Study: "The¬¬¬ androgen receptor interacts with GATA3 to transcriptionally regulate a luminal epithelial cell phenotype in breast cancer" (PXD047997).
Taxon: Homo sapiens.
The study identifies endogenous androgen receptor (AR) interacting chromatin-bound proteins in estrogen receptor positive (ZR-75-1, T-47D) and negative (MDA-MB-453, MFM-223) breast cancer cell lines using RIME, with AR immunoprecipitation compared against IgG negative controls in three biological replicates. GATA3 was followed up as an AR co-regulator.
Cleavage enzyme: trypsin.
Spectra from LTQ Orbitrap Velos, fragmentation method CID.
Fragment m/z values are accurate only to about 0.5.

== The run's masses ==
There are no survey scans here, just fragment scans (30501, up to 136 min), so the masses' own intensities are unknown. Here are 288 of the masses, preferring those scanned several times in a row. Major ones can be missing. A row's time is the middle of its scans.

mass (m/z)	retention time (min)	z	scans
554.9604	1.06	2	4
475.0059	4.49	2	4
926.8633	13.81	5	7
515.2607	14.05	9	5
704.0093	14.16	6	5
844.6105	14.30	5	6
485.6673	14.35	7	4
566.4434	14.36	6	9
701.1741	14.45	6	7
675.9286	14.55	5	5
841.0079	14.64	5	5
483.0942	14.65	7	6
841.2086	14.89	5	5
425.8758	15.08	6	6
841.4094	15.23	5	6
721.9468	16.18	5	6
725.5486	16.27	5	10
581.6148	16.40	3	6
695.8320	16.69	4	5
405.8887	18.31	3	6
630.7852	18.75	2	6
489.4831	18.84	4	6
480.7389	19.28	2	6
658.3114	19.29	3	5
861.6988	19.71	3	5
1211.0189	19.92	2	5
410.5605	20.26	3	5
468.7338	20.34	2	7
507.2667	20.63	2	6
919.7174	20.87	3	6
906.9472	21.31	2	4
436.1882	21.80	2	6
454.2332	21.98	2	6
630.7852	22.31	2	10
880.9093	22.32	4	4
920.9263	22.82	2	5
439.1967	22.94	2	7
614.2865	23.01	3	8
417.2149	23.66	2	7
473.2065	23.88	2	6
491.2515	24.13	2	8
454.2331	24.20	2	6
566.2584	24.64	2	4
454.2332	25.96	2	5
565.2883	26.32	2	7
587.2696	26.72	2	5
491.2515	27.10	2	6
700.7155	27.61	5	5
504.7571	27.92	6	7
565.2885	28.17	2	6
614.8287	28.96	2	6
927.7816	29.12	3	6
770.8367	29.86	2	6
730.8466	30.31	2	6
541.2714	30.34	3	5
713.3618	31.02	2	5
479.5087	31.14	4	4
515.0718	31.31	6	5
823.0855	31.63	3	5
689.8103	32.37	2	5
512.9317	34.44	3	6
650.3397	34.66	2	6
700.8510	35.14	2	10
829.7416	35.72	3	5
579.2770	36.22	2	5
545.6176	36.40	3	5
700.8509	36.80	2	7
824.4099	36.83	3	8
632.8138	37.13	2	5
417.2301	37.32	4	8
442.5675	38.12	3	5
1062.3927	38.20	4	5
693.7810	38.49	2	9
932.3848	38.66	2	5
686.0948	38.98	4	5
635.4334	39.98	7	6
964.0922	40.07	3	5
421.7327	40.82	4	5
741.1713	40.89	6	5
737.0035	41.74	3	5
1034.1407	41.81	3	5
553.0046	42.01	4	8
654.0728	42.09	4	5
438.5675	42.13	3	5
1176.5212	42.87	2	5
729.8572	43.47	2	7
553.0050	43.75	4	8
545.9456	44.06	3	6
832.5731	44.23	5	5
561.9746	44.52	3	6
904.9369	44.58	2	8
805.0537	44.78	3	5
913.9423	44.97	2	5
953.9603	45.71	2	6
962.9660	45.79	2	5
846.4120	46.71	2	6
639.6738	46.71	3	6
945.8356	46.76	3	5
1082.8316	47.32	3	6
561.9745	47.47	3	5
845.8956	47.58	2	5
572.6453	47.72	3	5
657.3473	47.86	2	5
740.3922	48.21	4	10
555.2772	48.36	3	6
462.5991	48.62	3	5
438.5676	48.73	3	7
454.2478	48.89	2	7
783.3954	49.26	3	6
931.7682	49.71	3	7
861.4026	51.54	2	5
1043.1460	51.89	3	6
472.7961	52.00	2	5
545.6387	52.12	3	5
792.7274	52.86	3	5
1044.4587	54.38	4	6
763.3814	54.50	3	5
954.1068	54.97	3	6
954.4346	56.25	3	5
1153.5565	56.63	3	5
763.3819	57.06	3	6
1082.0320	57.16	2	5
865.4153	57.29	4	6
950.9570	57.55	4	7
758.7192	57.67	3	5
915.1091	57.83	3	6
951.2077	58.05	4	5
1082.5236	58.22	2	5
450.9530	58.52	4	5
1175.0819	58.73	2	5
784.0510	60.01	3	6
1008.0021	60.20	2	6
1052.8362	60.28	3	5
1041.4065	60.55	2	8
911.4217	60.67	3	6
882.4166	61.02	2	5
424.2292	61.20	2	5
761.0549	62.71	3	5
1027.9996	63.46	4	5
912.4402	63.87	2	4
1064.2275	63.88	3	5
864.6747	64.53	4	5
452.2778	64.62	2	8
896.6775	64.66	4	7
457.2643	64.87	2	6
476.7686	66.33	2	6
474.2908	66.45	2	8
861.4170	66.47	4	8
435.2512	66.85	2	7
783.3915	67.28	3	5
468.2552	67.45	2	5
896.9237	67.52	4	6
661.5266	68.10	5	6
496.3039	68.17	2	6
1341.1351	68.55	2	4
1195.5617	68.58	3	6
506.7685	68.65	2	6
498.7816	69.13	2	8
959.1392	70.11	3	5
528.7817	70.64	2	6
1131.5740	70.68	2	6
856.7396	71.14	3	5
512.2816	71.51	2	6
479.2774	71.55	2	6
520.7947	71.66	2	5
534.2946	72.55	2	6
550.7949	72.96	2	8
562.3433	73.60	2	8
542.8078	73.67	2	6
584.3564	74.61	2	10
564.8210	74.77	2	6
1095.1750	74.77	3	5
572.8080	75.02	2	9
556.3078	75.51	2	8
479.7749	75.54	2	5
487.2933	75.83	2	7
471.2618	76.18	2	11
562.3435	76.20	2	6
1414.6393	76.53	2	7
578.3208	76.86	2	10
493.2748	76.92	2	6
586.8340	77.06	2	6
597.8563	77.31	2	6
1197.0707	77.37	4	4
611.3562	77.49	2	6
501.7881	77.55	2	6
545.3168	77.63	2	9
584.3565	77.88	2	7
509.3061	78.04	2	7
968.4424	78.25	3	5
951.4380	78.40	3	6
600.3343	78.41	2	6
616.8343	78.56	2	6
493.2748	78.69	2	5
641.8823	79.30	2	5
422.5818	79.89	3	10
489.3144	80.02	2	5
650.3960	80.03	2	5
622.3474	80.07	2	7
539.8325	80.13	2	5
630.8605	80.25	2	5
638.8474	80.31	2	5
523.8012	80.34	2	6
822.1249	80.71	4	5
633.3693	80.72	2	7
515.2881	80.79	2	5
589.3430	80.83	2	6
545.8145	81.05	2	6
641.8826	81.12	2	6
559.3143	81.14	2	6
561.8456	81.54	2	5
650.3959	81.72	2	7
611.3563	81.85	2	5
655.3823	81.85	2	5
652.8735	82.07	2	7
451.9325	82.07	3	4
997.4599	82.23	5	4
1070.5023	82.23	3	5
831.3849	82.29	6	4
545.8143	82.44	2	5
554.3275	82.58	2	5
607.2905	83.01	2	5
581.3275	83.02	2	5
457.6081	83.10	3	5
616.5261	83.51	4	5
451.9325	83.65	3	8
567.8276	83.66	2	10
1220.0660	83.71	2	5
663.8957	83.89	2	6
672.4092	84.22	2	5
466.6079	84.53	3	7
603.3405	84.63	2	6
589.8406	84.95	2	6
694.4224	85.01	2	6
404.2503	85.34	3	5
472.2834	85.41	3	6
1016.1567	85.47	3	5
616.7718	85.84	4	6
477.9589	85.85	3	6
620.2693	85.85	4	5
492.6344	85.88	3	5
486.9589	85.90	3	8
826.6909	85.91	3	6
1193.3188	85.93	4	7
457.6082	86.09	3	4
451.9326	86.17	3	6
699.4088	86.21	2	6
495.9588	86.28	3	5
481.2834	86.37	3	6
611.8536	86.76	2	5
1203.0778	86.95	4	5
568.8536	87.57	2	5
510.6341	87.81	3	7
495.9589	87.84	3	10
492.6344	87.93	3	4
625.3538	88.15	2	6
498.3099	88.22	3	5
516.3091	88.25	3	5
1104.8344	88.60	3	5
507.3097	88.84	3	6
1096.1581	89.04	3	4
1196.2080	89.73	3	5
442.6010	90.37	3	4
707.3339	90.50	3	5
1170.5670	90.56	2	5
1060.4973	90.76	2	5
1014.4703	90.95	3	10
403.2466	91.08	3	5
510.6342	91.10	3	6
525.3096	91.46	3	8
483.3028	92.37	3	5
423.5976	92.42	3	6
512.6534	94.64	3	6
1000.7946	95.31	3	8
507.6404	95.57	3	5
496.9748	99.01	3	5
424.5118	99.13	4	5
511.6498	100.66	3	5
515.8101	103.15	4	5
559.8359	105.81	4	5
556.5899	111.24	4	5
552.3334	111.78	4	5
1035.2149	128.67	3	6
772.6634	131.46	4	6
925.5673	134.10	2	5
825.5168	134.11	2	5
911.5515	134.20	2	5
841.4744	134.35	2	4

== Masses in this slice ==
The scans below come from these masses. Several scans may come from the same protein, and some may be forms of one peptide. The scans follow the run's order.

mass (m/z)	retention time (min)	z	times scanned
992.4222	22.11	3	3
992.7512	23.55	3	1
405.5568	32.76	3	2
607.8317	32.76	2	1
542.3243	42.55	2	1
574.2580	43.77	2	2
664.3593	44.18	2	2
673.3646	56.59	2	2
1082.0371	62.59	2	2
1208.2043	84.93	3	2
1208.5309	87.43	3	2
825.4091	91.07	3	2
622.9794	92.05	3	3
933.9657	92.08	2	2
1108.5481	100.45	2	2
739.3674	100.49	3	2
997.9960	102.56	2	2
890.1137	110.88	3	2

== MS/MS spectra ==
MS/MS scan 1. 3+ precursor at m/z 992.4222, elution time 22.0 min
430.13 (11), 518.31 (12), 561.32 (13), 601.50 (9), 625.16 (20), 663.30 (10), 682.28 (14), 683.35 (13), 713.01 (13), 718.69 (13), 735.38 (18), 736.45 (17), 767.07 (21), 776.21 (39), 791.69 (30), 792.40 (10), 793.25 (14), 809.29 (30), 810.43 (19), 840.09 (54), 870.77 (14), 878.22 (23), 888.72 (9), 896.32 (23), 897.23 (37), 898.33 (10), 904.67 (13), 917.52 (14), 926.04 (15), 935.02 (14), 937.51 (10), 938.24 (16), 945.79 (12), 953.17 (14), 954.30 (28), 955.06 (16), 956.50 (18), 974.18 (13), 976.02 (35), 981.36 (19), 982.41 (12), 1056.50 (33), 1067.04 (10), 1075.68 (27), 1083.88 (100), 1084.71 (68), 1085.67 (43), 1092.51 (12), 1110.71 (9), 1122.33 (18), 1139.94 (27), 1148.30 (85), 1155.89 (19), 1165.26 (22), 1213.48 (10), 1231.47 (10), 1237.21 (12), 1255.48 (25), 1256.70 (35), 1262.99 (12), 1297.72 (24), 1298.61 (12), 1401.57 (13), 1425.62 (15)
Ions assigned:
- 561.32: y_6
- 663.30: b_6-H2O
- 735.38: y_8
- 776.21: y_15^2+
- 792.40: b_7-NH3
- 809.29: b_7
- 810.43: b_7 13C
- 840.09: y_16^2+
- 897.23: y_17^2+
- 954.30: y_18^2+
- 1056.50: b_18^2+
- 1083.88: y_20^2+
- 1092.51: y_11-NH3
- 1148.30: y_21^2+
- 1255.48: y_23^2+
- 1297.72: b_11
- 1298.61: b_11 13C
- 1401.57: b_26^2+
- 1425.62: b_12
Best candidate: QSSYSQQPYNNQGQQQNMESSGSQGGR (90%)
Protein: TATA-binding protein-associated factor 2N (TAF15, Q92804)

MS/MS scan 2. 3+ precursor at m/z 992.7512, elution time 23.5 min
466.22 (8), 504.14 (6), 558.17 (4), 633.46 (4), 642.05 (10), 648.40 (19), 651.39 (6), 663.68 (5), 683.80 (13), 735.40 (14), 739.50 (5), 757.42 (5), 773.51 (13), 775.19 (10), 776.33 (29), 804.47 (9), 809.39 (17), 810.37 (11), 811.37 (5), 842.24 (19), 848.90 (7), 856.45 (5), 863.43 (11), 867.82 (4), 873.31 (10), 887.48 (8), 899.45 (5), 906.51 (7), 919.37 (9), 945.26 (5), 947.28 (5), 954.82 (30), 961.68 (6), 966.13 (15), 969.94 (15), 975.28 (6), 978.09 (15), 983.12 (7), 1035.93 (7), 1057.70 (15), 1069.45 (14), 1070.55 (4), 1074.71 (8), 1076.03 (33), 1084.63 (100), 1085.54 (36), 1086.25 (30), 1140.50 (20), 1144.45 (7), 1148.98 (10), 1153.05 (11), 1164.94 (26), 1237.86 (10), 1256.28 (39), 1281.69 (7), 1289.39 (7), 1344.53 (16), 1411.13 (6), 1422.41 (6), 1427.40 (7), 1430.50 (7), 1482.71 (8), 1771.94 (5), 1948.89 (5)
Ions assigned:
- 466.22: b_4
- 504.14: y_5
- 648.40: y_7
- 683.80: y_13^2+
- 735.40: y_8
- 776.33: y_15^2+
- 809.39: b_7
- 810.37: b_7 13C
- 906.51: b_8
- 954.82: y_18^2+
- 1035.93: y_19^2+
- 1069.45: b_9
- 1070.55: b_9 13C
- 1084.63: y_20^2+
- 1148.98: y_21^2+
- 1164.94: b_20^2+
- 1256.28: y_23^2+
- 1344.53: b_24^2+
- 1482.71: b_13
Best candidate: QSSYSQQPYNNQGQQQN(deam)MESSGSQGGR (40%); QSSYSQQPYNNQGQQ(deam)QNMESSGSQGGR (15%); QSSYSQQPYNNQGQQQ(deam)NMESSGSQGGR (15%); QSSYSQQPYNNQGQ(deam)QQNMESSGSQGGR (5%)
The fragments leave the site open.
Protein: TATA-binding protein-associated factor 2N (TAF15, Q92804), if the peptide is right

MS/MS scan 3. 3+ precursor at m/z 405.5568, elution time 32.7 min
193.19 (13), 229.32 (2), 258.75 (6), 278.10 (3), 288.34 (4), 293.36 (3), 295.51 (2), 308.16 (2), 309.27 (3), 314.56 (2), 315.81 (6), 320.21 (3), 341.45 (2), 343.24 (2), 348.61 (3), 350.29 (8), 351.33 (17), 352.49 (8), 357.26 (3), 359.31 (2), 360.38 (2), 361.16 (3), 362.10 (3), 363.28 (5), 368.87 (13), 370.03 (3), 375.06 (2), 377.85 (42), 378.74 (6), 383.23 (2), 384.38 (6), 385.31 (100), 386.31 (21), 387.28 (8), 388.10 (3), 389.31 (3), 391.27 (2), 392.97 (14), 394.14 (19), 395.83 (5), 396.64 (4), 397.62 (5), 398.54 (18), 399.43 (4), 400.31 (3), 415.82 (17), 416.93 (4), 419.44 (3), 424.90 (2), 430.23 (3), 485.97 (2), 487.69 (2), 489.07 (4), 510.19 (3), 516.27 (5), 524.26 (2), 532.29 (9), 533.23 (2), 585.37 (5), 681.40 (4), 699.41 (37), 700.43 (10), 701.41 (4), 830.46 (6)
Ions assigned:
- 193.19: y_3^2+
- 288.34: y_2
- 350.29: b_6^2+
- 357.26: b_3
- 385.31: y_3
- 386.31: y_3 13C
- 415.82: b_7^2+
- 516.27: y_4
- 585.37: b_5
- 699.41: b_6
- 700.43: b_6 13C
- 830.46: b_7
Best candidate: KVELDNMPLR (98%)
Protein: Non-POU domain-containing octamer-binding protein (NONO, Q15233)

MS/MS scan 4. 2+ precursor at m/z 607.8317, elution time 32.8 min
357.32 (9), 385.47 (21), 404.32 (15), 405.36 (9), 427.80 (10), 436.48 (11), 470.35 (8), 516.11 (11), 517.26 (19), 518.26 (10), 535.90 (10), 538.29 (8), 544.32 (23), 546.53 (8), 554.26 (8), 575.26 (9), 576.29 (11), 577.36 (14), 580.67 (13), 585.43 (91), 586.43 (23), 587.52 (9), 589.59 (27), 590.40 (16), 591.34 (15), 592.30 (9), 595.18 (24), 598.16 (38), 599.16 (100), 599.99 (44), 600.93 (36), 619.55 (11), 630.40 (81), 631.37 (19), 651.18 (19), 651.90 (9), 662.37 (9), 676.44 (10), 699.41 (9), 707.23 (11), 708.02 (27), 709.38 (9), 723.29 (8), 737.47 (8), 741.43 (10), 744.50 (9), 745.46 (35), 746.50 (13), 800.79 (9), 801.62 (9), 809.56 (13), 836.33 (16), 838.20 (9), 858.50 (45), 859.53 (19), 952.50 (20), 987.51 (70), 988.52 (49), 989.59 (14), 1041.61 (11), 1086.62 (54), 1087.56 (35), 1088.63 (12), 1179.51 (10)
The same neutral mass as scan 3, at another charge and at about the same time. The peaks in common include that scan's b_3, b_5 and b_6.
Ions assigned:
- 357.32: b_3
- 470.35: b_4
- 585.43: b_5
- 586.43: b_5 13C
- 599.16: precursor-H2O^2+
- 630.40: y_5
- 631.37: y_5 13C
- 699.41: b_6
- 745.46: y_6
- 746.50: y_6 13C
- 858.50: y_7
- 859.53: y_7 13C
- 987.51: y_8
- 988.52: y_8 13C
- 1086.62: y_9
- 1087.56: y_9 13C
Best candidate: KVELDNMPLR (99%)
Protein: Non-POU domain-containing octamer-binding protein (NONO, Q15233)

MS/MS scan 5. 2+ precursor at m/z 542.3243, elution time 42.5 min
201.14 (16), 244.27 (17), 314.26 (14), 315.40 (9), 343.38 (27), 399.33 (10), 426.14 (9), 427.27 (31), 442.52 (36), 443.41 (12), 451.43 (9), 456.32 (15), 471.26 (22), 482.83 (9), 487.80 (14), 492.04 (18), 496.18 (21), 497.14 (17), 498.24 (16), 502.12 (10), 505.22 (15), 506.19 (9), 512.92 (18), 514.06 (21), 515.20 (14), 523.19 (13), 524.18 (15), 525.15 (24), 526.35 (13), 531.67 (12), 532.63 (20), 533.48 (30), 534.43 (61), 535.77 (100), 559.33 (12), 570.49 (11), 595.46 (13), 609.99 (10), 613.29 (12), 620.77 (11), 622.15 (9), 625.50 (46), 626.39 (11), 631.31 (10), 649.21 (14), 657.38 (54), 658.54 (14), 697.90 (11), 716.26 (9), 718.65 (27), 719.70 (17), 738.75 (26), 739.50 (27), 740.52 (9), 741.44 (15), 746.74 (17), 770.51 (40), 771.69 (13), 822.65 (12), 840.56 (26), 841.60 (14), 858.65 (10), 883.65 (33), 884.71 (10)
Ions assigned:
- 201.14: b_2
- 244.27: y_2
- 314.26: b_3
- 343.38: y_3
- 399.33: a_4
- 427.27: b_4
- 442.52: y_8^2+
- 471.26: y_4
- 533.48: precursor-H2O^2+
- 570.49: y_5
- 595.46: b_6-H2O
- 613.29: b_6
- 657.38: y_6
- 658.54: y_6 13C
- 741.44: b_7
- 770.51: y_7
- 771.69: y_7 13C
- 840.56: b_8
- 841.60: b_8 13C
- 883.65: y_8
- 884.71: y_8 13C
Best candidate: AEIISVQVPK (99%)
Protein: Androgen receptor (AR, P10275)

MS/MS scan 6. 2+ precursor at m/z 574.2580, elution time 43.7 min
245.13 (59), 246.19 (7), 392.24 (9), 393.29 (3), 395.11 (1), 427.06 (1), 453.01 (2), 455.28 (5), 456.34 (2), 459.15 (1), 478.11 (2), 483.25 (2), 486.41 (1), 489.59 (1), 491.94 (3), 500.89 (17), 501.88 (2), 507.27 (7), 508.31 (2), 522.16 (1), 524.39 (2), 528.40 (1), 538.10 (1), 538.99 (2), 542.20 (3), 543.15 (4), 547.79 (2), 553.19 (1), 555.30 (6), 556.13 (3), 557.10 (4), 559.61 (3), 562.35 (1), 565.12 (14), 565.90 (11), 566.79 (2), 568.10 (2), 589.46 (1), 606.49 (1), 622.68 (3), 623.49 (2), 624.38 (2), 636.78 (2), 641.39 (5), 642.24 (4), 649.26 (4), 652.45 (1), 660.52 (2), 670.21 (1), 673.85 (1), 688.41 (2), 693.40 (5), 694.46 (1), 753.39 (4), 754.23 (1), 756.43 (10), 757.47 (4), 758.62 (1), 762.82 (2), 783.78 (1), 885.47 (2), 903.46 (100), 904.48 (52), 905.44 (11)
Ions assigned:
- 245.13: y_2
- 392.24: y_3
- 393.29: y_3 13C
- 455.28: b_4
- 456.34: b_4 13C
- 500.89: b_9^2+
- 507.27: y_4
- 508.31: y_4 13C
- 542.20: b_5
- 565.12: precursor-H2O^2+
- 641.39: b_6
- 693.40: y_6
- 694.46: y_6 13C
- 756.43: b_7
- 757.47: b_7 13C
- 903.46: b_8
- 904.48: b_8 13C
Best candidate: SHMVSVDFPE (99%)
Protein: Androgen receptor (AR, P10275)

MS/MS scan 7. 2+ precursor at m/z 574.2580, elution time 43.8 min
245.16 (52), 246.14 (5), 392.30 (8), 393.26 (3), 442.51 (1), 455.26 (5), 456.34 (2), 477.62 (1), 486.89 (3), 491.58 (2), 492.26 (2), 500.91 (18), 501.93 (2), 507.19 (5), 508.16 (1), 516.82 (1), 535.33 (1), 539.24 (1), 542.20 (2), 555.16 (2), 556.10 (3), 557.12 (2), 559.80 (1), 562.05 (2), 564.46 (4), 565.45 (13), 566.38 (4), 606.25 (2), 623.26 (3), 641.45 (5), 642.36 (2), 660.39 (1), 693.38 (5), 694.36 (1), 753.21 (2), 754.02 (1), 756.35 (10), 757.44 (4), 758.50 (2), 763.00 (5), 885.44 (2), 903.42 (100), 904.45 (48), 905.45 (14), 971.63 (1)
Same precursor as scan 6 and at about the same time. The peaks in common include that scan's b_6, b_7, b_8, b_9^2+, y_2, y_3, y_4 and y_6.
Ions assigned:
- 245.16: y_2
- 392.30: y_3
- 393.26: y_3 13C
- 455.26: b_4
- 456.34: b_4 13C
- 500.91: b_9^2+
- 507.19: y_4
- 508.16: y_4 13C
- 565.45: precursor-H2O^2+
- 623.26: b_6-H2O
- 641.45: b_6
- 642.36: b_6 13C
- 693.38: y_6
- 694.36: y_6 13C
- 756.35: b_7
- 757.44: b_7 13C
- 903.42: b_8
- 904.45: b_8 13C
Best candidate: SHMVSVDFPE (99%)
Protein: Androgen receptor (AR, P10275)

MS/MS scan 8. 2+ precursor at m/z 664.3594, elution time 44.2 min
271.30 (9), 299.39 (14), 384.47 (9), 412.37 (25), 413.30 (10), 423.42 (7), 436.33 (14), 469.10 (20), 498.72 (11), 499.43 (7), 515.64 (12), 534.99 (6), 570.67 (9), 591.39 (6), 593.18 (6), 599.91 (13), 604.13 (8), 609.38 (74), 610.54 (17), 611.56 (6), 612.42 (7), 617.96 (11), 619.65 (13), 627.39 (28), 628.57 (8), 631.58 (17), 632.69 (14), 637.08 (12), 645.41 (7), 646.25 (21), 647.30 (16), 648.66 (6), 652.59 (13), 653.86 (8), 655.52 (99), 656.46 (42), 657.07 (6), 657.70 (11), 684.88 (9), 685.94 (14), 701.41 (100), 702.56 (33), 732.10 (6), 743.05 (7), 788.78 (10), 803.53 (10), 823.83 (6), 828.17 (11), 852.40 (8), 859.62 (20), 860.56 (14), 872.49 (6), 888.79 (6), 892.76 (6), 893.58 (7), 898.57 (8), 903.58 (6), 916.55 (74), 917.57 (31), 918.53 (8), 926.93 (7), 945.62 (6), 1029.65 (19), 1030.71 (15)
Ions assigned:
- 271.30: a_4 or y_2-H2O
- 299.39: b_4
- 412.37: b_5
- 436.33: y_3
- 515.64: y_10^2+
- 609.38: b_8-H2O
- 610.54: b_8-H2O 13C
- 627.39: b_8
- 628.57: b_8 13C
- 655.52: precursor-H2O^2+
- 701.41: y_6
- 702.56: y_6 13C
- 803.53: b_10-H2O
- 859.62: y_8
- 860.56: y_8 13C
- 898.57: y_9-H2O
- 916.55: y_9
- 917.57: y_9 13C
- 1029.65: y_10
- 1030.71: y_10 13C
Best candidate: GIGAIGGTPPAFNR (85%)
Protein: Non-POU domain-containing octamer-binding protein (NONO, Q15233)

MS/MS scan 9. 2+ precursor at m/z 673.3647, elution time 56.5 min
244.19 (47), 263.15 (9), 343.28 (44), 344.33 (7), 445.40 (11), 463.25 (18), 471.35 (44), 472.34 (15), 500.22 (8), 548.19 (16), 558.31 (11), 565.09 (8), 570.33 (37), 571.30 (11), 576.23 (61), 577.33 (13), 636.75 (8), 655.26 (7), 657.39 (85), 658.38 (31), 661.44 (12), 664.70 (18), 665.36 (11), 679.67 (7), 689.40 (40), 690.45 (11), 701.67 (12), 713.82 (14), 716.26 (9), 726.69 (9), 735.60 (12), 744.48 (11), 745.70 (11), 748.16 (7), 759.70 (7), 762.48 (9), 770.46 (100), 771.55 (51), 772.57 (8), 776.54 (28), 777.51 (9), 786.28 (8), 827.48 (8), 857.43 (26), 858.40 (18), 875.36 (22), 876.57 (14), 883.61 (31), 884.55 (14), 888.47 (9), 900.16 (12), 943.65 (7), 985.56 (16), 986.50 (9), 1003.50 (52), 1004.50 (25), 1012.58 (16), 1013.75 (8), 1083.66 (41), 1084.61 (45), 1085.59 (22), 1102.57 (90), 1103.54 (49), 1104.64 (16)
Relative to scan 5, the neutral mass is about 262.08 Da heavier. Recurring here: that scan's y_2, y_3, y_4, y_5, y_6, y_7 and y_8. Shifted by that mass: that scan's b_2 to 463.25 (b_4 here), b_3 to 576.23 (b_5 here), b_4 to 689.40 (b_6 here), b_6 to 875.36 (b_8 here), b_7 to 1003.50 (b_9 here).
Ions assigned:
- 244.19: y_2
- 263.15: b_2
- 343.28: y_3
- 463.25: b_4
- 471.35: y_4
- 472.34: y_4 13C
- 548.19: a_5
- 558.31: b_5-H2O
- 570.33: y_5
- 571.30: y_5 13C
- 576.23: b_5
- 577.33: b_5 13C
- 657.39: y_6
- 658.38: y_6 13C
- 689.40: b_6
- 690.45: b_6 13C
- 770.46: y_7
- 771.55: y_7 13C
- 857.43: b_8-H2O
- 858.40: b_8-H2O 13C
- 875.36: b_8
- 883.61: y_8
- 884.55: y_8 13C
- 985.56: b_9-H2O
- 1003.50: b_9
- 1004.50: b_9 13C
- 1012.58: y_9
- 1013.75: y_9 13C
- 1083.66: y_10
- 1084.61: b_10-H2O
- 1102.57: b_10
- 1103.54: b_10 13C
Best candidate: MMAEIISVQVPK (99%)
Protein: Androgen receptor (AR, P10275)

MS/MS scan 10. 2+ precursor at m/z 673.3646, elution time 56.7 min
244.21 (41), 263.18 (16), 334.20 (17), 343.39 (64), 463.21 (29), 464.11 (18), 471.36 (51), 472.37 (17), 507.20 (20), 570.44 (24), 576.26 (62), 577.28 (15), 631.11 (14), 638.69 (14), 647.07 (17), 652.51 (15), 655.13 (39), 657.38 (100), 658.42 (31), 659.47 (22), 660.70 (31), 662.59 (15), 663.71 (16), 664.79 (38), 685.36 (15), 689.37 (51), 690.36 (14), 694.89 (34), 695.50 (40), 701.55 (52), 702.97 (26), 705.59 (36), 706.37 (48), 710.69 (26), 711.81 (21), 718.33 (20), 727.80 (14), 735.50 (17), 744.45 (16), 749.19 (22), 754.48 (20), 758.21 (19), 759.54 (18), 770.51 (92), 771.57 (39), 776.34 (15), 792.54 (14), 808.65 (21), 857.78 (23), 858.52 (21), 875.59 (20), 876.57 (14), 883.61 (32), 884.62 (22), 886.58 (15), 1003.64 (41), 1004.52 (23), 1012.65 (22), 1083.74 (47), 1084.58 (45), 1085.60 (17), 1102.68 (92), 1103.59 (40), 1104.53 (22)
The same precursor as scan 9 and at about the same time. The peaks in common include scan 9's y_3, y_4, y_5, y_6, y_7, y_8, y_9 and y_10.
Ions assigned:
- 244.21: y_2
- 263.18: b_2
- 334.20: b_3
- 343.39: y_3
- 463.21: b_4
- 471.36: y_4
- 472.37: y_4 13C
- 570.44: y_5
- 576.26: b_5
- 577.28: b_5 13C
- 657.38: y_6
- 658.42: y_6 13C
- 664.79: precursor-H2O^2+
- 689.37: b_6
- 690.36: b_6 13C
- 770.51: y_7
- 771.57: y_7 13C
- 776.34: b_7
- 875.59: b_8
- 876.57: b_8 13C
- 883.61: y_8
- 884.62: y_8 13C
- 1003.64: b_9
- 1004.52: b_9 13C
- 1012.65: y_9
- 1083.74: y_10
- 1102.68: b_10
- 1103.59: b_10 13C
Best candidate: MMAEIISVQVPK (99%)
Protein: Androgen receptor (AR, P10275)

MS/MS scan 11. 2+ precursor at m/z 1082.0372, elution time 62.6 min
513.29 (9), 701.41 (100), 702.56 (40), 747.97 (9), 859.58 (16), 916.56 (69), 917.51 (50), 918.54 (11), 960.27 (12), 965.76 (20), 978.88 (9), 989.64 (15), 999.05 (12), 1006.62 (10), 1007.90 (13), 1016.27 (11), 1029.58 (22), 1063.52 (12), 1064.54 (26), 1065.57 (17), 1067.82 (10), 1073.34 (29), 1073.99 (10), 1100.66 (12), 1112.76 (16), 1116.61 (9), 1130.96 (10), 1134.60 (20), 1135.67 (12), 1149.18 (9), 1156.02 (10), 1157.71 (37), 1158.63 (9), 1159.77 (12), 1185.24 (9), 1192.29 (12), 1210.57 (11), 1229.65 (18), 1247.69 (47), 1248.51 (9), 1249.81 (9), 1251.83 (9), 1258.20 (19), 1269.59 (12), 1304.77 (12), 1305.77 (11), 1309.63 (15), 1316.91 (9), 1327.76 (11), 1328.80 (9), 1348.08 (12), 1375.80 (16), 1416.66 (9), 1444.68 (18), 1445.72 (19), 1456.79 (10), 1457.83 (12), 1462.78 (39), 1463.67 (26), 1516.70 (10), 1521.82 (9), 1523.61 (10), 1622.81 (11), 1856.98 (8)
Against scan 8, the neutral mass is about 835.36 Da heavier. Recurring here: that scan's y_6, y_8, y_9 and y_10. Shifted by that mass: that scan's b_4 to 1134.60 (b_12 here), b_5 to 1247.69 (b_13 here), b_8 to 1462.78 (b_16 here).
Ions assigned:
- 701.41: y_6
- 702.56: y_6 13C
- 859.58: y_8
- 916.56: y_9
- 917.51: y_9 13C
- 1006.62: b_10
- 1029.58: y_10
- 1063.52: b_11
- 1073.34: precursor-H2O^2+
- 1100.66: y_11
- 1116.61: b_12-H2O
- 1134.60: b_12
- 1135.67: b_12 13C
- 1157.71: y_12
- 1158.63: y_12 13C
- 1229.65: b_13-H2O
- 1247.69: b_13
- 1248.51: b_13 13C
- 1304.77: b_14
- 1305.77: b_14 13C
- 1327.76: y_14
- 1328.80: y_14 13C
- 1444.68: b_16-H2O
- 1445.72: b_16-NH3
- 1456.79: y_15
- 1462.78: b_16
- 1463.67: b_16 13C
- 1856.98: b_20-H2O
Best candidate: FGQAATMEGIGAIGGTPPAFNR (90%)
Protein: Non-POU domain-containing octamer-binding protein (NONO, Q15233)

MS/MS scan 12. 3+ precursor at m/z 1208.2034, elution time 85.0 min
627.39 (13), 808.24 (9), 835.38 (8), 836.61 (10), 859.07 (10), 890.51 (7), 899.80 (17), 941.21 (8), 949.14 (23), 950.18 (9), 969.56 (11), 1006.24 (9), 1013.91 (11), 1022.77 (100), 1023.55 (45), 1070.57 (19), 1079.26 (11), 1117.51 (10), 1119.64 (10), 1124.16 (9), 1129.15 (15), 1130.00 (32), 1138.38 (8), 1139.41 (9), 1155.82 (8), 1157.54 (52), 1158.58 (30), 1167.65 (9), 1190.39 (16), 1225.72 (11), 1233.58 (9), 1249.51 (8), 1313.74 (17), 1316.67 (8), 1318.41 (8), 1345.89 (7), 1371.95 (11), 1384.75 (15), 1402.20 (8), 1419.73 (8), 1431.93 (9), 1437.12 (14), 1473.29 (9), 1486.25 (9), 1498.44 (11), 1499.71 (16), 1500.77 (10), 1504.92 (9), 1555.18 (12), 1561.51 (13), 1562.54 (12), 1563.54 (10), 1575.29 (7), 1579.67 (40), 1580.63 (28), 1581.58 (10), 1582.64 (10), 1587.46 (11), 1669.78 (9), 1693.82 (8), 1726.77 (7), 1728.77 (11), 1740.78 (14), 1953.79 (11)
Ions assigned:
- 627.39: y_5
- 835.38: y_16^2+
- 890.51: y_17-H2O^2+
- 899.80: y_17^2+
- 949.14: y_18^2+
- 969.56: y_8
- 1006.24: b_19^2+
- 1022.77: y_19^2+
- 1070.57: y_9
- 1079.26: y_20^2+
- 1130.00: y_21^2+
- 1155.82: b_22^2+
- 1157.54: y_10
- 1158.58: y_10 13C
- 1233.58: b_24^2+
- 1313.74: y_12
- 1499.71: y_14
- 1500.77: y_14 13C
- 1579.67: b_15
- 1580.63: b_15 13C
- 1669.78: y_16
- 1726.77: b_16
- 1953.79: b_18
Best candidate: TDADSESDNSDNNTIFVQGLGEGVSTDQVGEFFK (90%)
Protein: TATA-binding protein-associated factor 2N (TAF15, Q92804)

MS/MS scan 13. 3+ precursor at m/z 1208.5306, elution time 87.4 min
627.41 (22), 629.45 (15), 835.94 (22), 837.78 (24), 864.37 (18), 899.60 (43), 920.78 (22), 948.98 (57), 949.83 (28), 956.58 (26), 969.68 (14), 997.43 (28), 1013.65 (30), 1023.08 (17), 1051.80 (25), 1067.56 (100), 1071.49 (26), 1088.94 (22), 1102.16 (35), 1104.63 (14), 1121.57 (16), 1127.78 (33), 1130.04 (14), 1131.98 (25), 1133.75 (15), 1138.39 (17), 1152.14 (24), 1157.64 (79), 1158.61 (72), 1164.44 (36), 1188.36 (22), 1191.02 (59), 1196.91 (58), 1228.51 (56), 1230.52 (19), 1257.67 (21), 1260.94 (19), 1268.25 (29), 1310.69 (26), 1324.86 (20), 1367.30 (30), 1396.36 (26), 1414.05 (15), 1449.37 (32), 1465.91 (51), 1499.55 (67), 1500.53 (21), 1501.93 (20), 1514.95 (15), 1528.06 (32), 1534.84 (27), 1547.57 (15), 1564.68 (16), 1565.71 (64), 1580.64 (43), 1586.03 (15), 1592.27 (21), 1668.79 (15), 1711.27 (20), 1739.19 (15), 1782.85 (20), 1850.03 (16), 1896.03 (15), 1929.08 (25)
Ions assigned:
- 627.41: y_5
- 899.60: y_17^2+
- 948.98: y_18^2+
- 969.68: y_8
- 997.43: b_19-H2O^2+
- 1130.04: y_21^2+
- 1138.39: b_11
- 1157.64: y_10
- 1158.61: y_10 13C
- 1449.37: b_28^2+ or b_14-H2O
- 1499.55: y_14 or b_29^2+
- 1528.06: b_30^2+
- 1580.64: b_15
- 1592.27: b_31^2+
- 1668.79: y_31^2+
- 1739.19: b_33^2+
Best candidate: TDADSESDN(deam)SDNNTIFVQGLGEGVSTDQVGEFFK (50%); TDADSESDNSDNN(deam)TIFVQGLGEGVSTDQVGEFFK (15%); TDADSESDNSDN(deam)NTIFVQGLGEGVSTDQVGEFFK (15%)
The fragments leave the site open.
Protein: TATA-binding protein-associated factor 2N (TAF15, Q92804), if the peptide is right

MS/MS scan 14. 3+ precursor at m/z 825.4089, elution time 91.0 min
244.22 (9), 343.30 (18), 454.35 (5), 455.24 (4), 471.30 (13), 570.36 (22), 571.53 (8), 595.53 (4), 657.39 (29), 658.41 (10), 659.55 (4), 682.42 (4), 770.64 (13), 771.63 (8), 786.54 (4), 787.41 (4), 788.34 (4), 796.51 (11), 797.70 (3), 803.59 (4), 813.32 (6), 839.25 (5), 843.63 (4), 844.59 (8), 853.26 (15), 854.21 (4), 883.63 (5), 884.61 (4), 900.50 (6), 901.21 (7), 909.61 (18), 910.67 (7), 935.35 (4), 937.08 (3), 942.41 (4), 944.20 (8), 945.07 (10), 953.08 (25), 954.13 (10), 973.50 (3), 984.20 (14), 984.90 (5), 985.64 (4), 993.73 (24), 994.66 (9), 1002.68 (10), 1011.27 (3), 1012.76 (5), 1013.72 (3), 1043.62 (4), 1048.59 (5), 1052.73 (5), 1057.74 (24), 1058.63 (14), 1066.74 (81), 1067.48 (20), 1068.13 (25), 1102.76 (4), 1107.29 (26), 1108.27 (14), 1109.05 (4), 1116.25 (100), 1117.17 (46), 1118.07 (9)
Compared with scan 9, this peptide measures about 1128.49 Da heavier. The peaks in common include scan 9's y_2, y_3, y_4, y_5, y_6, y_8 and y_9.
Ions assigned:
- 244.22: y_2
- 343.30: y_3
- 454.35: y_4-NH3
- 471.30: y_4
- 570.36: y_5
- 571.53: y_5 13C
- 657.39: y_6
- 658.41: y_6 13C
- 786.54: y_14^2+
- 796.51: b_14^2+
- 853.26: b_15^2+
- 883.63: y_8
- 909.61: b_16^2+
- 944.20: b_17-H2O^2+
- 953.08: b_17^2+
- 993.73: b_18-H2O^2+
- 1002.68: b_18^2+
- 1012.76: y_9
- 1013.72: y_9 13C
- 1057.74: b_19-H2O^2+
- 1066.74: b_19^2+
- 1116.25: b_20^2+
Best candidate: SHMVSVDFPEMMAEIISVQVPK (90%)
Protein: Androgen receptor (AR, P10275)

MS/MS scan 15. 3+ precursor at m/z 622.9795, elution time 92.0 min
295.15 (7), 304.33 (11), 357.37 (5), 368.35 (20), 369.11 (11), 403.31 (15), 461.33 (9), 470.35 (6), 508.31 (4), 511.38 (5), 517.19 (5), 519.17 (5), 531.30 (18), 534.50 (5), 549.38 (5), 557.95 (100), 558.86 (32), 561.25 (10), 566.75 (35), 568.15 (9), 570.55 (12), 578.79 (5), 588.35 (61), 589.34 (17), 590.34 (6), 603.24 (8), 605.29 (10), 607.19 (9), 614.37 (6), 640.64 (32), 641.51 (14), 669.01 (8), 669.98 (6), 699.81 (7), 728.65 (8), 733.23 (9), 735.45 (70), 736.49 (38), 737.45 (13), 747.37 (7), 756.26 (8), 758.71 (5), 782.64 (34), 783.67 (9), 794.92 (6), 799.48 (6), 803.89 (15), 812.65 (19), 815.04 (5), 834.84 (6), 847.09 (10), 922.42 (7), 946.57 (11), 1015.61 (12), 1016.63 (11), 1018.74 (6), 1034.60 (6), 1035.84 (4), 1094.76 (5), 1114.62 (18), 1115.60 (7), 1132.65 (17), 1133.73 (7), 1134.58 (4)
Ions assigned:
- 304.33: y_2
- 357.37: b_3
- 368.35: y_6^2+
- 403.31: y_3
- 461.33: y_8^2+
- 470.35: b_4
- 508.31: b_9-H2O^2+
- 531.30: y_4
- 557.95: b_10-H2O^2+
- 566.75: b_10^2+
- 570.55: y_10^2+
- 588.35: y_5
- 589.34: y_5 13C
- 640.64: b_11^2+
- 669.01: b_12^2+
- 733.23: b_13^2+
- 735.45: y_6
- 736.49: y_6 13C
- 782.64: b_14^2+
- 799.48: b_7
- 812.65: y_14^2+
- 847.09: b_15^2+
- 946.57: b_8
- 1114.62: b_10-H2O
- 1132.65: b_10
- 1133.73: b_10 13C
Best candidate: NELLEEAFSVFGQVER (99%)
Protein: Non-POU domain-containing octamer-binding protein (NONO, Q15233)

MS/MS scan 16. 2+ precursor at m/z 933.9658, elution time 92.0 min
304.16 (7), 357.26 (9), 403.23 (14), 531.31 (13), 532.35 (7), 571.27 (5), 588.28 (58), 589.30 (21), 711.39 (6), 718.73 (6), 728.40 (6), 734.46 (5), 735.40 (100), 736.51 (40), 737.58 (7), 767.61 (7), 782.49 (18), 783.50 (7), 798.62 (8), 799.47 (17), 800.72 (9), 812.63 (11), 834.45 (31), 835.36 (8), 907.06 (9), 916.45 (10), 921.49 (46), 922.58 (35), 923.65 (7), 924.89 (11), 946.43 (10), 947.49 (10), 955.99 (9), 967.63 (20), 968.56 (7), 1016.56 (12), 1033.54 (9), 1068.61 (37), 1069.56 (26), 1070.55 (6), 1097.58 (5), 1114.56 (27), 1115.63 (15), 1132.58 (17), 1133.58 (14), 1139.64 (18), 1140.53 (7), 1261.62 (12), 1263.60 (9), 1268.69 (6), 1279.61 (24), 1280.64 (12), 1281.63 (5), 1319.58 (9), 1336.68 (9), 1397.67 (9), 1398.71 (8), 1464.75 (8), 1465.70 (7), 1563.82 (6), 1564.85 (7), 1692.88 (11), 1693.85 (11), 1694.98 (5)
The same neutral mass as scan 15, at another charge and at about the same time. Shared peaks include that scan's b_8, b_10, y_2, y_3, y_4, y_5, y_6 and y_14^2+.
Ions assigned:
- 304.16: y_2
- 357.26: b_3
- 403.23: y_3
- 531.31: y_4
- 588.28: y_5
- 589.30: y_5 13C
- 711.39: b_6-NH3
- 728.40: b_6
- 735.40: y_6
- 736.51: y_6 13C
- 782.49: b_7-NH3
- 783.50: b_7-NH3 13C
- 799.47: b_7
- 812.63: y_14^2+
- 834.45: y_7
- 835.36: y_7 13C
- 921.49: y_8
- 922.58: y_8 13C
- 924.89: precursor-H2O^2+
- 946.43: b_8
- 1016.56: b_9-NH3
- 1033.54: b_9
- 1068.61: y_9
- 1069.56: y_9 13C
- 1114.56: b_10-H2O
- 1115.63: b_10-H2O 13C
- 1132.58: b_10
- 1133.58: b_10 13C
- 1139.64: y_10
- 1140.53: y_10 13C
- 1261.62: b_11-H2O
- 1268.69: y_11
- 1279.61: b_11
- 1280.64: b_11 13C
- 1319.58: b_12-NH3
- 1336.68: b_12
- 1397.67: y_12
- 1398.71: y_12 13C
- 1464.75: b_13
- 1465.70: b_13 13C
- 1563.82: b_14
- 1564.85: b_14 13C
- 1692.88: b_15
- 1693.85: b_15 13C
Best candidate: NELLEEAFSVFGQVER (99%)
Protein: Non-POU domain-containing octamer-binding protein (NONO, Q15233)

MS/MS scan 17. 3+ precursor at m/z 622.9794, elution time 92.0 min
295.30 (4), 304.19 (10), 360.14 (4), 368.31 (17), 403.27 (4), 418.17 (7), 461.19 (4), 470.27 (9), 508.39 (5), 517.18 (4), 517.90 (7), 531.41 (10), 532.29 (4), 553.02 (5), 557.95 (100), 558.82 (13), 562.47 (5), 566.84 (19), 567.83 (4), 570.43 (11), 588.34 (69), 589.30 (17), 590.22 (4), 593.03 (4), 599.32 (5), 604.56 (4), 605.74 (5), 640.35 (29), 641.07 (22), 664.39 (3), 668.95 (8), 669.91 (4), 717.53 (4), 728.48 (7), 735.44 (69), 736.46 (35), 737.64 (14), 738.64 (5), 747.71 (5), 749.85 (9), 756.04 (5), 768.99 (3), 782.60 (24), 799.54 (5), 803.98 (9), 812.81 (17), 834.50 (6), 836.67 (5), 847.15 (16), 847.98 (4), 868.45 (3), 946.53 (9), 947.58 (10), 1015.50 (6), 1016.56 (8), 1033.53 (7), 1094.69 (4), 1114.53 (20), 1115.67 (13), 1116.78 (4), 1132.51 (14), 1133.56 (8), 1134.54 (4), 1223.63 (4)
Same precursor as scan 15 and at about the same time. Recurring here: that scan's y_3, y_4, y_5, y_6, y_6^2+, y_8^2+, y_10^2+ and y_14^2+.
Ions assigned:
- 304.19: y_2
- 368.31: y_6^2+
- 403.27: y_3
- 461.19: y_8^2+
- 470.27: b_4
- 508.39: b_9-H2O^2+
- 531.41: y_4
- 532.29: y_4 13C
- 557.95: b_10-H2O^2+
- 566.84: b_10^2+
- 570.43: y_10^2+
- 588.34: y_5
- 589.30: y_5 13C
- 599.32: b_5
- 640.35: b_11^2+
- 668.95: b_12^2+
- 728.48: b_6
- 735.44: y_6
- 736.46: y_6 13C
- 756.04: y_13^2+
- 782.60: b_14^2+
- 799.54: b_7
- 812.81: y_14^2+
- 834.50: y_7
- 847.15: b_15^2+
- 946.53: b_8
- 1015.50: b_9-H2O
- 1033.53: b_9
- 1114.53: b_10-H2O
- 1115.67: b_10-H2O 13C
- 1132.51: b_10
- 1133.56: b_10 13C
Best candidate: NELLEEAFSVFGQVER (99%)
Protein: Non-POU domain-containing octamer-binding protein (NONO, Q15233)

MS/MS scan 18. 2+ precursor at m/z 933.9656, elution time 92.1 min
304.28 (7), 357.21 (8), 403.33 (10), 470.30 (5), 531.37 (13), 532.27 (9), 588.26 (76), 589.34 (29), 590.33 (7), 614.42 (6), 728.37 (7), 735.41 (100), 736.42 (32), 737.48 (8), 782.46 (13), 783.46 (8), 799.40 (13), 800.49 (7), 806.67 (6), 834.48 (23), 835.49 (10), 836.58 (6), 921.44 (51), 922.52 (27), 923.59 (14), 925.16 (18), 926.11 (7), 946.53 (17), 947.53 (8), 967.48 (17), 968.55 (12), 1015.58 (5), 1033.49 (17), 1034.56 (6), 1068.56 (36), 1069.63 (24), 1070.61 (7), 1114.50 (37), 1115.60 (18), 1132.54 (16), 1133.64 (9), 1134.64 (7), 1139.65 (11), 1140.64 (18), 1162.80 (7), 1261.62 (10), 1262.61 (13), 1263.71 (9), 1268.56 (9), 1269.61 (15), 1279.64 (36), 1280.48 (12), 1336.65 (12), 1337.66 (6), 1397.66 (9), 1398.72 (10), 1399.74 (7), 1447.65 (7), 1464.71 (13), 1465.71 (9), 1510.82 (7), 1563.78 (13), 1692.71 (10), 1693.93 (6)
Same neutral mass as scan 15, in a different charge state and at about the same time. The peaks in common include scan 15's b_7, b_8, b_10, y_2, y_3, y_4, y_5 and y_6.
Ions assigned:
- 304.28: y_2
- 357.21: b_3
- 403.33: y_3
- 470.30: b_4
- 531.37: y_4
- 588.26: y_5
- 589.34: y_5 13C
- 728.37: b_6
- 735.41: y_6
- 736.42: y_6 13C
- 782.46: b_7-NH3
- 783.46: b_7-NH3 13C
- 799.40: b_7
- 800.49: b_7 13C
- 834.48: y_7
- 835.49: y_7 13C
- 921.44: y_8
- 922.52: y_8 13C
- 925.16: precursor-H2O^2+
- 946.53: b_8
- 947.53: b_8 13C
- 1015.58: b_9-H2O
- 1033.49: b_9
- 1034.56: b_9 13C
- 1068.56: y_9
- 1069.63: y_9 13C
- 1114.50: b_10-H2O
- 1115.60: b_10-H2O 13C
- 1132.54: b_10
- 1133.64: b_10 13C
- 1139.65: y_10
- 1261.62: b_11-H2O
- 1262.61: b_11-NH3
- 1263.71: b_11-NH3 13C
- 1268.56: y_11
- 1279.64: b_11
- 1280.48: b_11 13C
- 1336.65: b_12
- 1337.66: b_12 13C
- 1397.66: y_12
- 1398.72: y_12 13C
- 1447.65: b_13-NH3
- 1464.71: b_13
- 1465.71: b_13 13C
- 1510.82: y_13
- 1563.78: b_14
- 1692.71: b_15
Best candidate: NELLEEAFSVFGQVER (99%)
Protein: Non-POU domain-containing octamer-binding protein (NONO, Q15233)

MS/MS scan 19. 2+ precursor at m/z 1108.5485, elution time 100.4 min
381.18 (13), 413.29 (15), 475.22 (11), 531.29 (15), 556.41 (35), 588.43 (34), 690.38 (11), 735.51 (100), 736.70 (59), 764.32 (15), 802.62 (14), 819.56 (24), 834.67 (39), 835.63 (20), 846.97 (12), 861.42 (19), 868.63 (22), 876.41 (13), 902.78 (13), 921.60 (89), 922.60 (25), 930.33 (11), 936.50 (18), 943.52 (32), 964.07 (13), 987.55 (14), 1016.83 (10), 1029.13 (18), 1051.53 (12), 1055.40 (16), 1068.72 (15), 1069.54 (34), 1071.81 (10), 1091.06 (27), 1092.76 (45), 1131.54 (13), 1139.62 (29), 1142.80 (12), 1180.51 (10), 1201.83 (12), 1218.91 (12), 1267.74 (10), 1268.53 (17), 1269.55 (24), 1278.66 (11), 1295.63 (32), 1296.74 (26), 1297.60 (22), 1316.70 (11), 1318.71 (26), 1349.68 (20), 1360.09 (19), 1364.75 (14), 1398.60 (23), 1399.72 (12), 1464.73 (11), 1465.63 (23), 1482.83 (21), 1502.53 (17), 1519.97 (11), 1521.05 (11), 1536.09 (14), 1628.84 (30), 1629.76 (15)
Against scan 16, this peptide measures about 349.17 Da heavier. The peaks in common include that scan's y_4, y_5, y_6, y_7, y_8, y_9 and y_10. Moved by the same mass: scan 16's b_8 to 1295.63 (b_11 here), b_11 to 1628.84 (b_14 here).
Ions assigned:
- 531.29: y_4
- 588.43: y_5
- 735.51: y_6
- 736.70: y_6 13C
- 819.56: b_7
- 834.67: y_7
- 835.63: y_7 13C
- 921.60: y_8
- 922.60: y_8 13C
- 1068.72: y_9
- 1131.54: b_10-NH3
- 1139.62: y_10
- 1267.74: a_11
- 1278.66: b_11-NH3
- 1295.63: b_11
- 1296.74: b_11 13C
- 1364.75: b_12-H2O
- 1464.73: b_13-NH3
- 1628.84: b_14
- 1629.76: b_14 13C
Best candidate: YVSNELLEEAFSVFGQVER (99%)
Protein: Non-POU domain-containing octamer-binding protein (NONO, Q15233)

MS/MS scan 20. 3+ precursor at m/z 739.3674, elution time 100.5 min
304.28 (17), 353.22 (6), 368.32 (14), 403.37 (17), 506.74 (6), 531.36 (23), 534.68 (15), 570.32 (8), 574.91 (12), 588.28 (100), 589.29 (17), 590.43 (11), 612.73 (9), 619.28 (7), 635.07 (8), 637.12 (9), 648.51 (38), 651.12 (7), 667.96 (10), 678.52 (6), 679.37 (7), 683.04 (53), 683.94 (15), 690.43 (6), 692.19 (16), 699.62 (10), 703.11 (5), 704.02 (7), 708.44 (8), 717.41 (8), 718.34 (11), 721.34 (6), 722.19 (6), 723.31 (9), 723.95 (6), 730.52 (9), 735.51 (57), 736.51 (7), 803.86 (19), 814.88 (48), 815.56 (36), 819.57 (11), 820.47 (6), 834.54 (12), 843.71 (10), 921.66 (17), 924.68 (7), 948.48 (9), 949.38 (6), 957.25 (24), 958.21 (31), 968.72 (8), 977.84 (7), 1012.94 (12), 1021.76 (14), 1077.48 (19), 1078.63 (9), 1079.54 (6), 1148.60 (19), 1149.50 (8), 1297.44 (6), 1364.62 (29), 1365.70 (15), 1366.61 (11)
Same neutral mass as scan 19, in a different charge state and at about the same time. Shared peaks include scan 19's b_7, y_4, y_5, y_6, y_7 and y_8.
Ions assigned:
- 304.28: y_2
- 368.32: y_6^2+
- 403.37: y_3
- 531.36: y_4
- 534.68: y_9^2+
- 574.91: b_10^2+
- 588.28: y_5
- 589.29: y_5 13C
- 635.07: y_11^2+
- 648.51: b_11^2+
- 678.52: a_6
- 683.04: b_12-H2O^2+
- 690.43: y_12-H2O^2+
- 692.19: b_12^2+
- 699.62: y_12^2+
- 717.41: y_6-H2O
- 718.34: y_6-NH3
- 735.51: y_6
- 736.51: y_6 13C
- 814.88: b_14^2+
- 819.57: b_7
- 820.47: b_7 13C
- 834.54: y_7
- 843.71: b_15^2+
- 921.66: y_8
- 948.48: b_8
- 949.38: b_8 13C
- 957.25: b_17^2+
- 968.72: y_17-H2O^2+
- 977.84: y_17^2+
- 1021.76: b_18^2+
- 1077.48: b_9
- 1078.63: b_9 13C
- 1148.60: b_10
- 1149.50: b_10 13C
Best candidate: YVSNELLEEAFSVFGQVER (99%)
Protein: Non-POU domain-containing octamer-binding protein (NONO, Q15233)

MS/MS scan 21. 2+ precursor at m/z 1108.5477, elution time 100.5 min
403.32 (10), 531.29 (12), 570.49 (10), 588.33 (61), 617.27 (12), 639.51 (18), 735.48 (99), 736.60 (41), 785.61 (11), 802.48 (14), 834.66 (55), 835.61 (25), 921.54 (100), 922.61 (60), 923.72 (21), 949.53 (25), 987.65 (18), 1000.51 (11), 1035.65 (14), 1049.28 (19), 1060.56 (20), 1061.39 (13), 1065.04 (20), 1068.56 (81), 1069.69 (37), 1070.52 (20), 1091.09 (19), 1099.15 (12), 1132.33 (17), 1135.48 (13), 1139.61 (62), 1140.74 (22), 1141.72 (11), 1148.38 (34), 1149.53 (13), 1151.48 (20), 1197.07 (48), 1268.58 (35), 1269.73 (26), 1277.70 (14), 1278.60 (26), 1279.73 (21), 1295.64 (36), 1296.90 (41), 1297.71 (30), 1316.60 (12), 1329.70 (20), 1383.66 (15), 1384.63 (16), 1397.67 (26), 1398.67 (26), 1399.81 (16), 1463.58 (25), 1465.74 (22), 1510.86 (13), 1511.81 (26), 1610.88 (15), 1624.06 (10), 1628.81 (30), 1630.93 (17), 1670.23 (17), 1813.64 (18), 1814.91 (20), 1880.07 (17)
Same neutral mass as scan 20, at another charge and at about the same time. Recurring here: scan 20's y_3, y_4, y_5, y_6, y_7 and y_8.
Ions assigned:
- 403.32: y_3
- 531.29: y_4
- 570.49: y_10^2+
- 588.33: y_5
- 735.48: y_6
- 736.60: y_6 13C
- 802.48: b_7-NH3
- 834.66: y_7
- 835.61: y_7 13C
- 921.54: y_8
- 922.61: y_8 13C
- 1060.56: b_9-NH3
- 1061.39: b_9-NH3 13C
- 1068.56: y_9
- 1069.69: y_9 13C
- 1139.61: y_10
- 1140.74: y_10 13C
- 1268.58: y_11
- 1269.73: y_11 13C
- 1277.70: b_11-H2O
- 1278.60: b_11-NH3
- 1279.73: b_11-NH3 13C
- 1295.64: b_11
- 1397.67: y_12
- 1398.67: y_12 13C
- 1510.86: y_13
- 1610.88: b_14-H2O
- 1628.81: b_14
Best candidate: YVSNELLEEAFSVFGQVER (99%)
Protein: Non-POU domain-containing octamer-binding protein (NONO, Q15233)

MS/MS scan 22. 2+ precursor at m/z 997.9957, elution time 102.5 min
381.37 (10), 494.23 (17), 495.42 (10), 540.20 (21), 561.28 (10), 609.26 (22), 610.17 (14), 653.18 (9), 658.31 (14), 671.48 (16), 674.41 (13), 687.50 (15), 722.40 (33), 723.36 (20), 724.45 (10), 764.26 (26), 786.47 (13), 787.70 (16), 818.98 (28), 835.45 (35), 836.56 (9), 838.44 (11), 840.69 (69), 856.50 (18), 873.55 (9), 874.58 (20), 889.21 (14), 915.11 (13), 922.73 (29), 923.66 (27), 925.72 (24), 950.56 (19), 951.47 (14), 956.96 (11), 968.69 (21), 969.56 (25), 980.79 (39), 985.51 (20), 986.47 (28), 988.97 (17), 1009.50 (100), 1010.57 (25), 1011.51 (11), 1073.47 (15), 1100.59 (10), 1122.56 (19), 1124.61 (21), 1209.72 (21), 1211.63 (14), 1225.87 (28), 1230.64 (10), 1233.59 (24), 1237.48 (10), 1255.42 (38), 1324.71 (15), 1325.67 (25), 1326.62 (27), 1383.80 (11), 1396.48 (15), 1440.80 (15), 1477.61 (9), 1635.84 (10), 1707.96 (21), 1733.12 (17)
Ions assigned:
- 494.23: y_4
- 540.20: b_5-H2O
- 609.26: y_5
- 671.48: b_6
- 722.40: y_6
- 723.36: y_6 13C
- 786.47: b_7
- 835.45: y_7
- 836.56: y_7 13C
- 840.69: y_15^2+
- 873.55: b_8
- 986.47: b_9
- 988.97: precursor-H2O^2+
- 1009.50: y_9
- 1010.57: y_9 13C
- 1073.47: b_10
- 1122.56: y_10
- 1209.72: y_11
- 1324.71: y_12
Best candidate: SIDLEIDSLSSLLDDMTK (99%)
Protein: Zyxin (ZYX, Q15942)

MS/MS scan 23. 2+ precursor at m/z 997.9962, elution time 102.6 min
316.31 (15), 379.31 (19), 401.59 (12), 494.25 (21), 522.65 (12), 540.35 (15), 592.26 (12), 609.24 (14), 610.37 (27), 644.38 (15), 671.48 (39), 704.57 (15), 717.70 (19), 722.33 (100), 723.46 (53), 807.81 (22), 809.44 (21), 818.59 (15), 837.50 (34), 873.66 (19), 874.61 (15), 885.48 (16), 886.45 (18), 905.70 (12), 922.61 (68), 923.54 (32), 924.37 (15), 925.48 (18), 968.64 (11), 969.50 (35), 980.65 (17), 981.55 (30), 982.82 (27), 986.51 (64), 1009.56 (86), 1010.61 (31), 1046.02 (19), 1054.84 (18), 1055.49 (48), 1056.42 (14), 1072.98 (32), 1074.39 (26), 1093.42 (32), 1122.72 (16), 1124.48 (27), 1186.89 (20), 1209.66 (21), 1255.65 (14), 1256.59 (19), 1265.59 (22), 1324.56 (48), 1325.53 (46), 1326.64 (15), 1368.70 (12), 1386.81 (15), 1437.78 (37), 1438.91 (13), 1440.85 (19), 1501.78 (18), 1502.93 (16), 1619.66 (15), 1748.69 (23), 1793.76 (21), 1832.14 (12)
The same precursor as scan 22 and at about the same time. The peaks in common include scan 22's b_9, y_4, y_5, y_6, y_9, y_10, y_11 and y_12.
Ions assigned:
- 316.31: b_3
- 379.31: y_3
- 494.25: y_4
- 540.35: b_5-H2O
- 592.26: y_5-NH3
- 609.24: y_5
- 671.48: b_6
- 722.33: y_6
- 723.46: y_6 13C
- 818.59: y_7-NH3
- 873.66: b_8
- 922.61: y_8
- 923.54: y_8 13C
- 968.64: b_9-H2O
- 986.51: b_9
- 1009.56: y_9
- 1010.61: y_9 13C
- 1055.49: b_10-H2O
- 1056.42: b_10-H2O 13C
- 1122.72: y_10
- 1209.66: y_11
- 1255.65: b_12-H2O
- 1324.56: y_12
- 1325.53: y_12 13C
- 1368.70: b_13-H2O
- 1386.81: b_13
- 1437.78: y_13
- 1438.91: y_13 13C
- 1501.78: b_14
- 1502.93: b_14 13C
Best candidate: SIDLEIDSLSSLLDDMTK (99%)
Protein: Zyxin (ZYX, Q15942)

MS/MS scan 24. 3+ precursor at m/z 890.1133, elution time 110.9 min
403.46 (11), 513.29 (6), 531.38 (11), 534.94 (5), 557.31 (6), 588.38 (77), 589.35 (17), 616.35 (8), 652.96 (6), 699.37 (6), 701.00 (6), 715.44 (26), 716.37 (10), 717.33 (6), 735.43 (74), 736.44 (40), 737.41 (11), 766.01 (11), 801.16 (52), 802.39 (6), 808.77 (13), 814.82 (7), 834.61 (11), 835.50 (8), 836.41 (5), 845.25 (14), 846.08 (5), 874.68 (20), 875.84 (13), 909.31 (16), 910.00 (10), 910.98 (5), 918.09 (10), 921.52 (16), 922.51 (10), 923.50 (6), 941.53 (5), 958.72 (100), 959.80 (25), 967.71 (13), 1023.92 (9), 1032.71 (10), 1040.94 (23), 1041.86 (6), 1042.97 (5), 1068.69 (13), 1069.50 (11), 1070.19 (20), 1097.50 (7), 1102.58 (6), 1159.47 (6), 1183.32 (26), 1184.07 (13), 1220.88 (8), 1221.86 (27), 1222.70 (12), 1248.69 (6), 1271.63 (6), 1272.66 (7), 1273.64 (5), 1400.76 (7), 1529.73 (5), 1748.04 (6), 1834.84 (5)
Relative to scan 19, the neutral mass is about 452.24 Da heavier. Shared peaks include that scan's y_4, y_5, y_6, y_7, y_8 and y_9. Shifted by that mass: that scan's b_7 to 1271.63 (b_11 here), b_11 to 1748.04 (b_15 here).
Ions assigned:
- 403.46: y_3
- 513.29: y_4-H2O
- 531.38: y_4
- 534.94: y_9^2+
- 588.38: y_5
- 589.35: y_5 13C
- 616.35: b_5
- 699.37: y_12^2+
- 701.00: b_12^2+
- 715.44: b_6
- 716.37: b_6 13C
- 735.43: y_6
- 736.44: y_6 13C
- 801.16: b_14^2+
- 834.61: y_7
- 874.68: b_15^2+
- 918.09: b_16^2+
- 921.52: y_8
- 922.51: y_8 13C
- 958.72: b_17-H2O^2+
- 967.71: b_17^2+
- 1040.94: b_18^2+
- 1068.69: y_9
- 1183.32: b_21^2+
- 1271.63: b_11
- 1400.76: b_12
- 1529.73: b_13
- 1748.04: b_15
- 1834.84: b_16
Best candidate: NLPQYVSNELLEEAFSVFGQVER (99%)
Protein: Non-POU domain-containing octamer-binding protein (NONO, Q15233)

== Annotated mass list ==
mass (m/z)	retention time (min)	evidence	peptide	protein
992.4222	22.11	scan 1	QSSYSQQPYNNQGQQQNMESSGSQGGR	TAF15
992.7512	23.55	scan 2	QSSYSQQPYNNQGQQQN(deam)MESSGSQGGR (only a guess)	TAF15, if the peptide is right
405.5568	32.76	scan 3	KVELDNMPLR	NONO
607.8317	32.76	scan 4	KVELDNMPLR	NONO
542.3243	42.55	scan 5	AEIISVQVPK	AR
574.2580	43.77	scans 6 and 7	SHMVSVDFPE	AR
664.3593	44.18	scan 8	GIGAIGGTPPAFNR	NONO
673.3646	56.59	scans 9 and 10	MMAEIISVQVPK	AR
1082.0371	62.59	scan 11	FGQAATMEGIGAIGGTPPAFNR	NONO
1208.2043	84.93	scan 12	TDADSESDNSDNNTIFVQGLGEGVSTDQVGEFFK	TAF15
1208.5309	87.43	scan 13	TDADSESDN(deam)SDNNTIFVQGLGEGVSTDQVGEFFK (only a guess)	TAF15, if the peptide is right
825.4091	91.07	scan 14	SHMVSVDFPEMMAEIISVQVPK	AR
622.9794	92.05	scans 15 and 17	NELLEEAFSVFGQVER	NONO
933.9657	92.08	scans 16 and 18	NELLEEAFSVFGQVER	NONO
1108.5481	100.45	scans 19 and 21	YVSNELLEEAFSVFGQVER	NONO
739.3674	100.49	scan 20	YVSNELLEEAFSVFGQVER	NONO
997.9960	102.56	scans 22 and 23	SIDLEIDSLSSLLDDMTK	ZYX
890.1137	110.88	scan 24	NLPQYVSNELLEEAFSVFGQVER	NONO

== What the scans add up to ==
- Scans 1 and 12: 2 peptides of TATA-binding protein-associated factor 2N (TAF15, Q92804). These scans cover residues 75-101 and 222-255 of its 592 residues. Scans 2 and 13 may belong here too.
- Scans 3, 4, 8, 11, 15, 16, 17, 18, 19, 20, 21 and 24: 6 peptides of Non-POU domain-containing octamer-binding protein (NONO, Q15233). These scans cover residues 126-135, 154-176 and 435-456 of its 471 residues.
- Scans 5, 6, 7, 9, 10 and 14: 4 peptides of Androgen receptor (AR, P10275). These scans cover residues 885-906 of its 920 residues.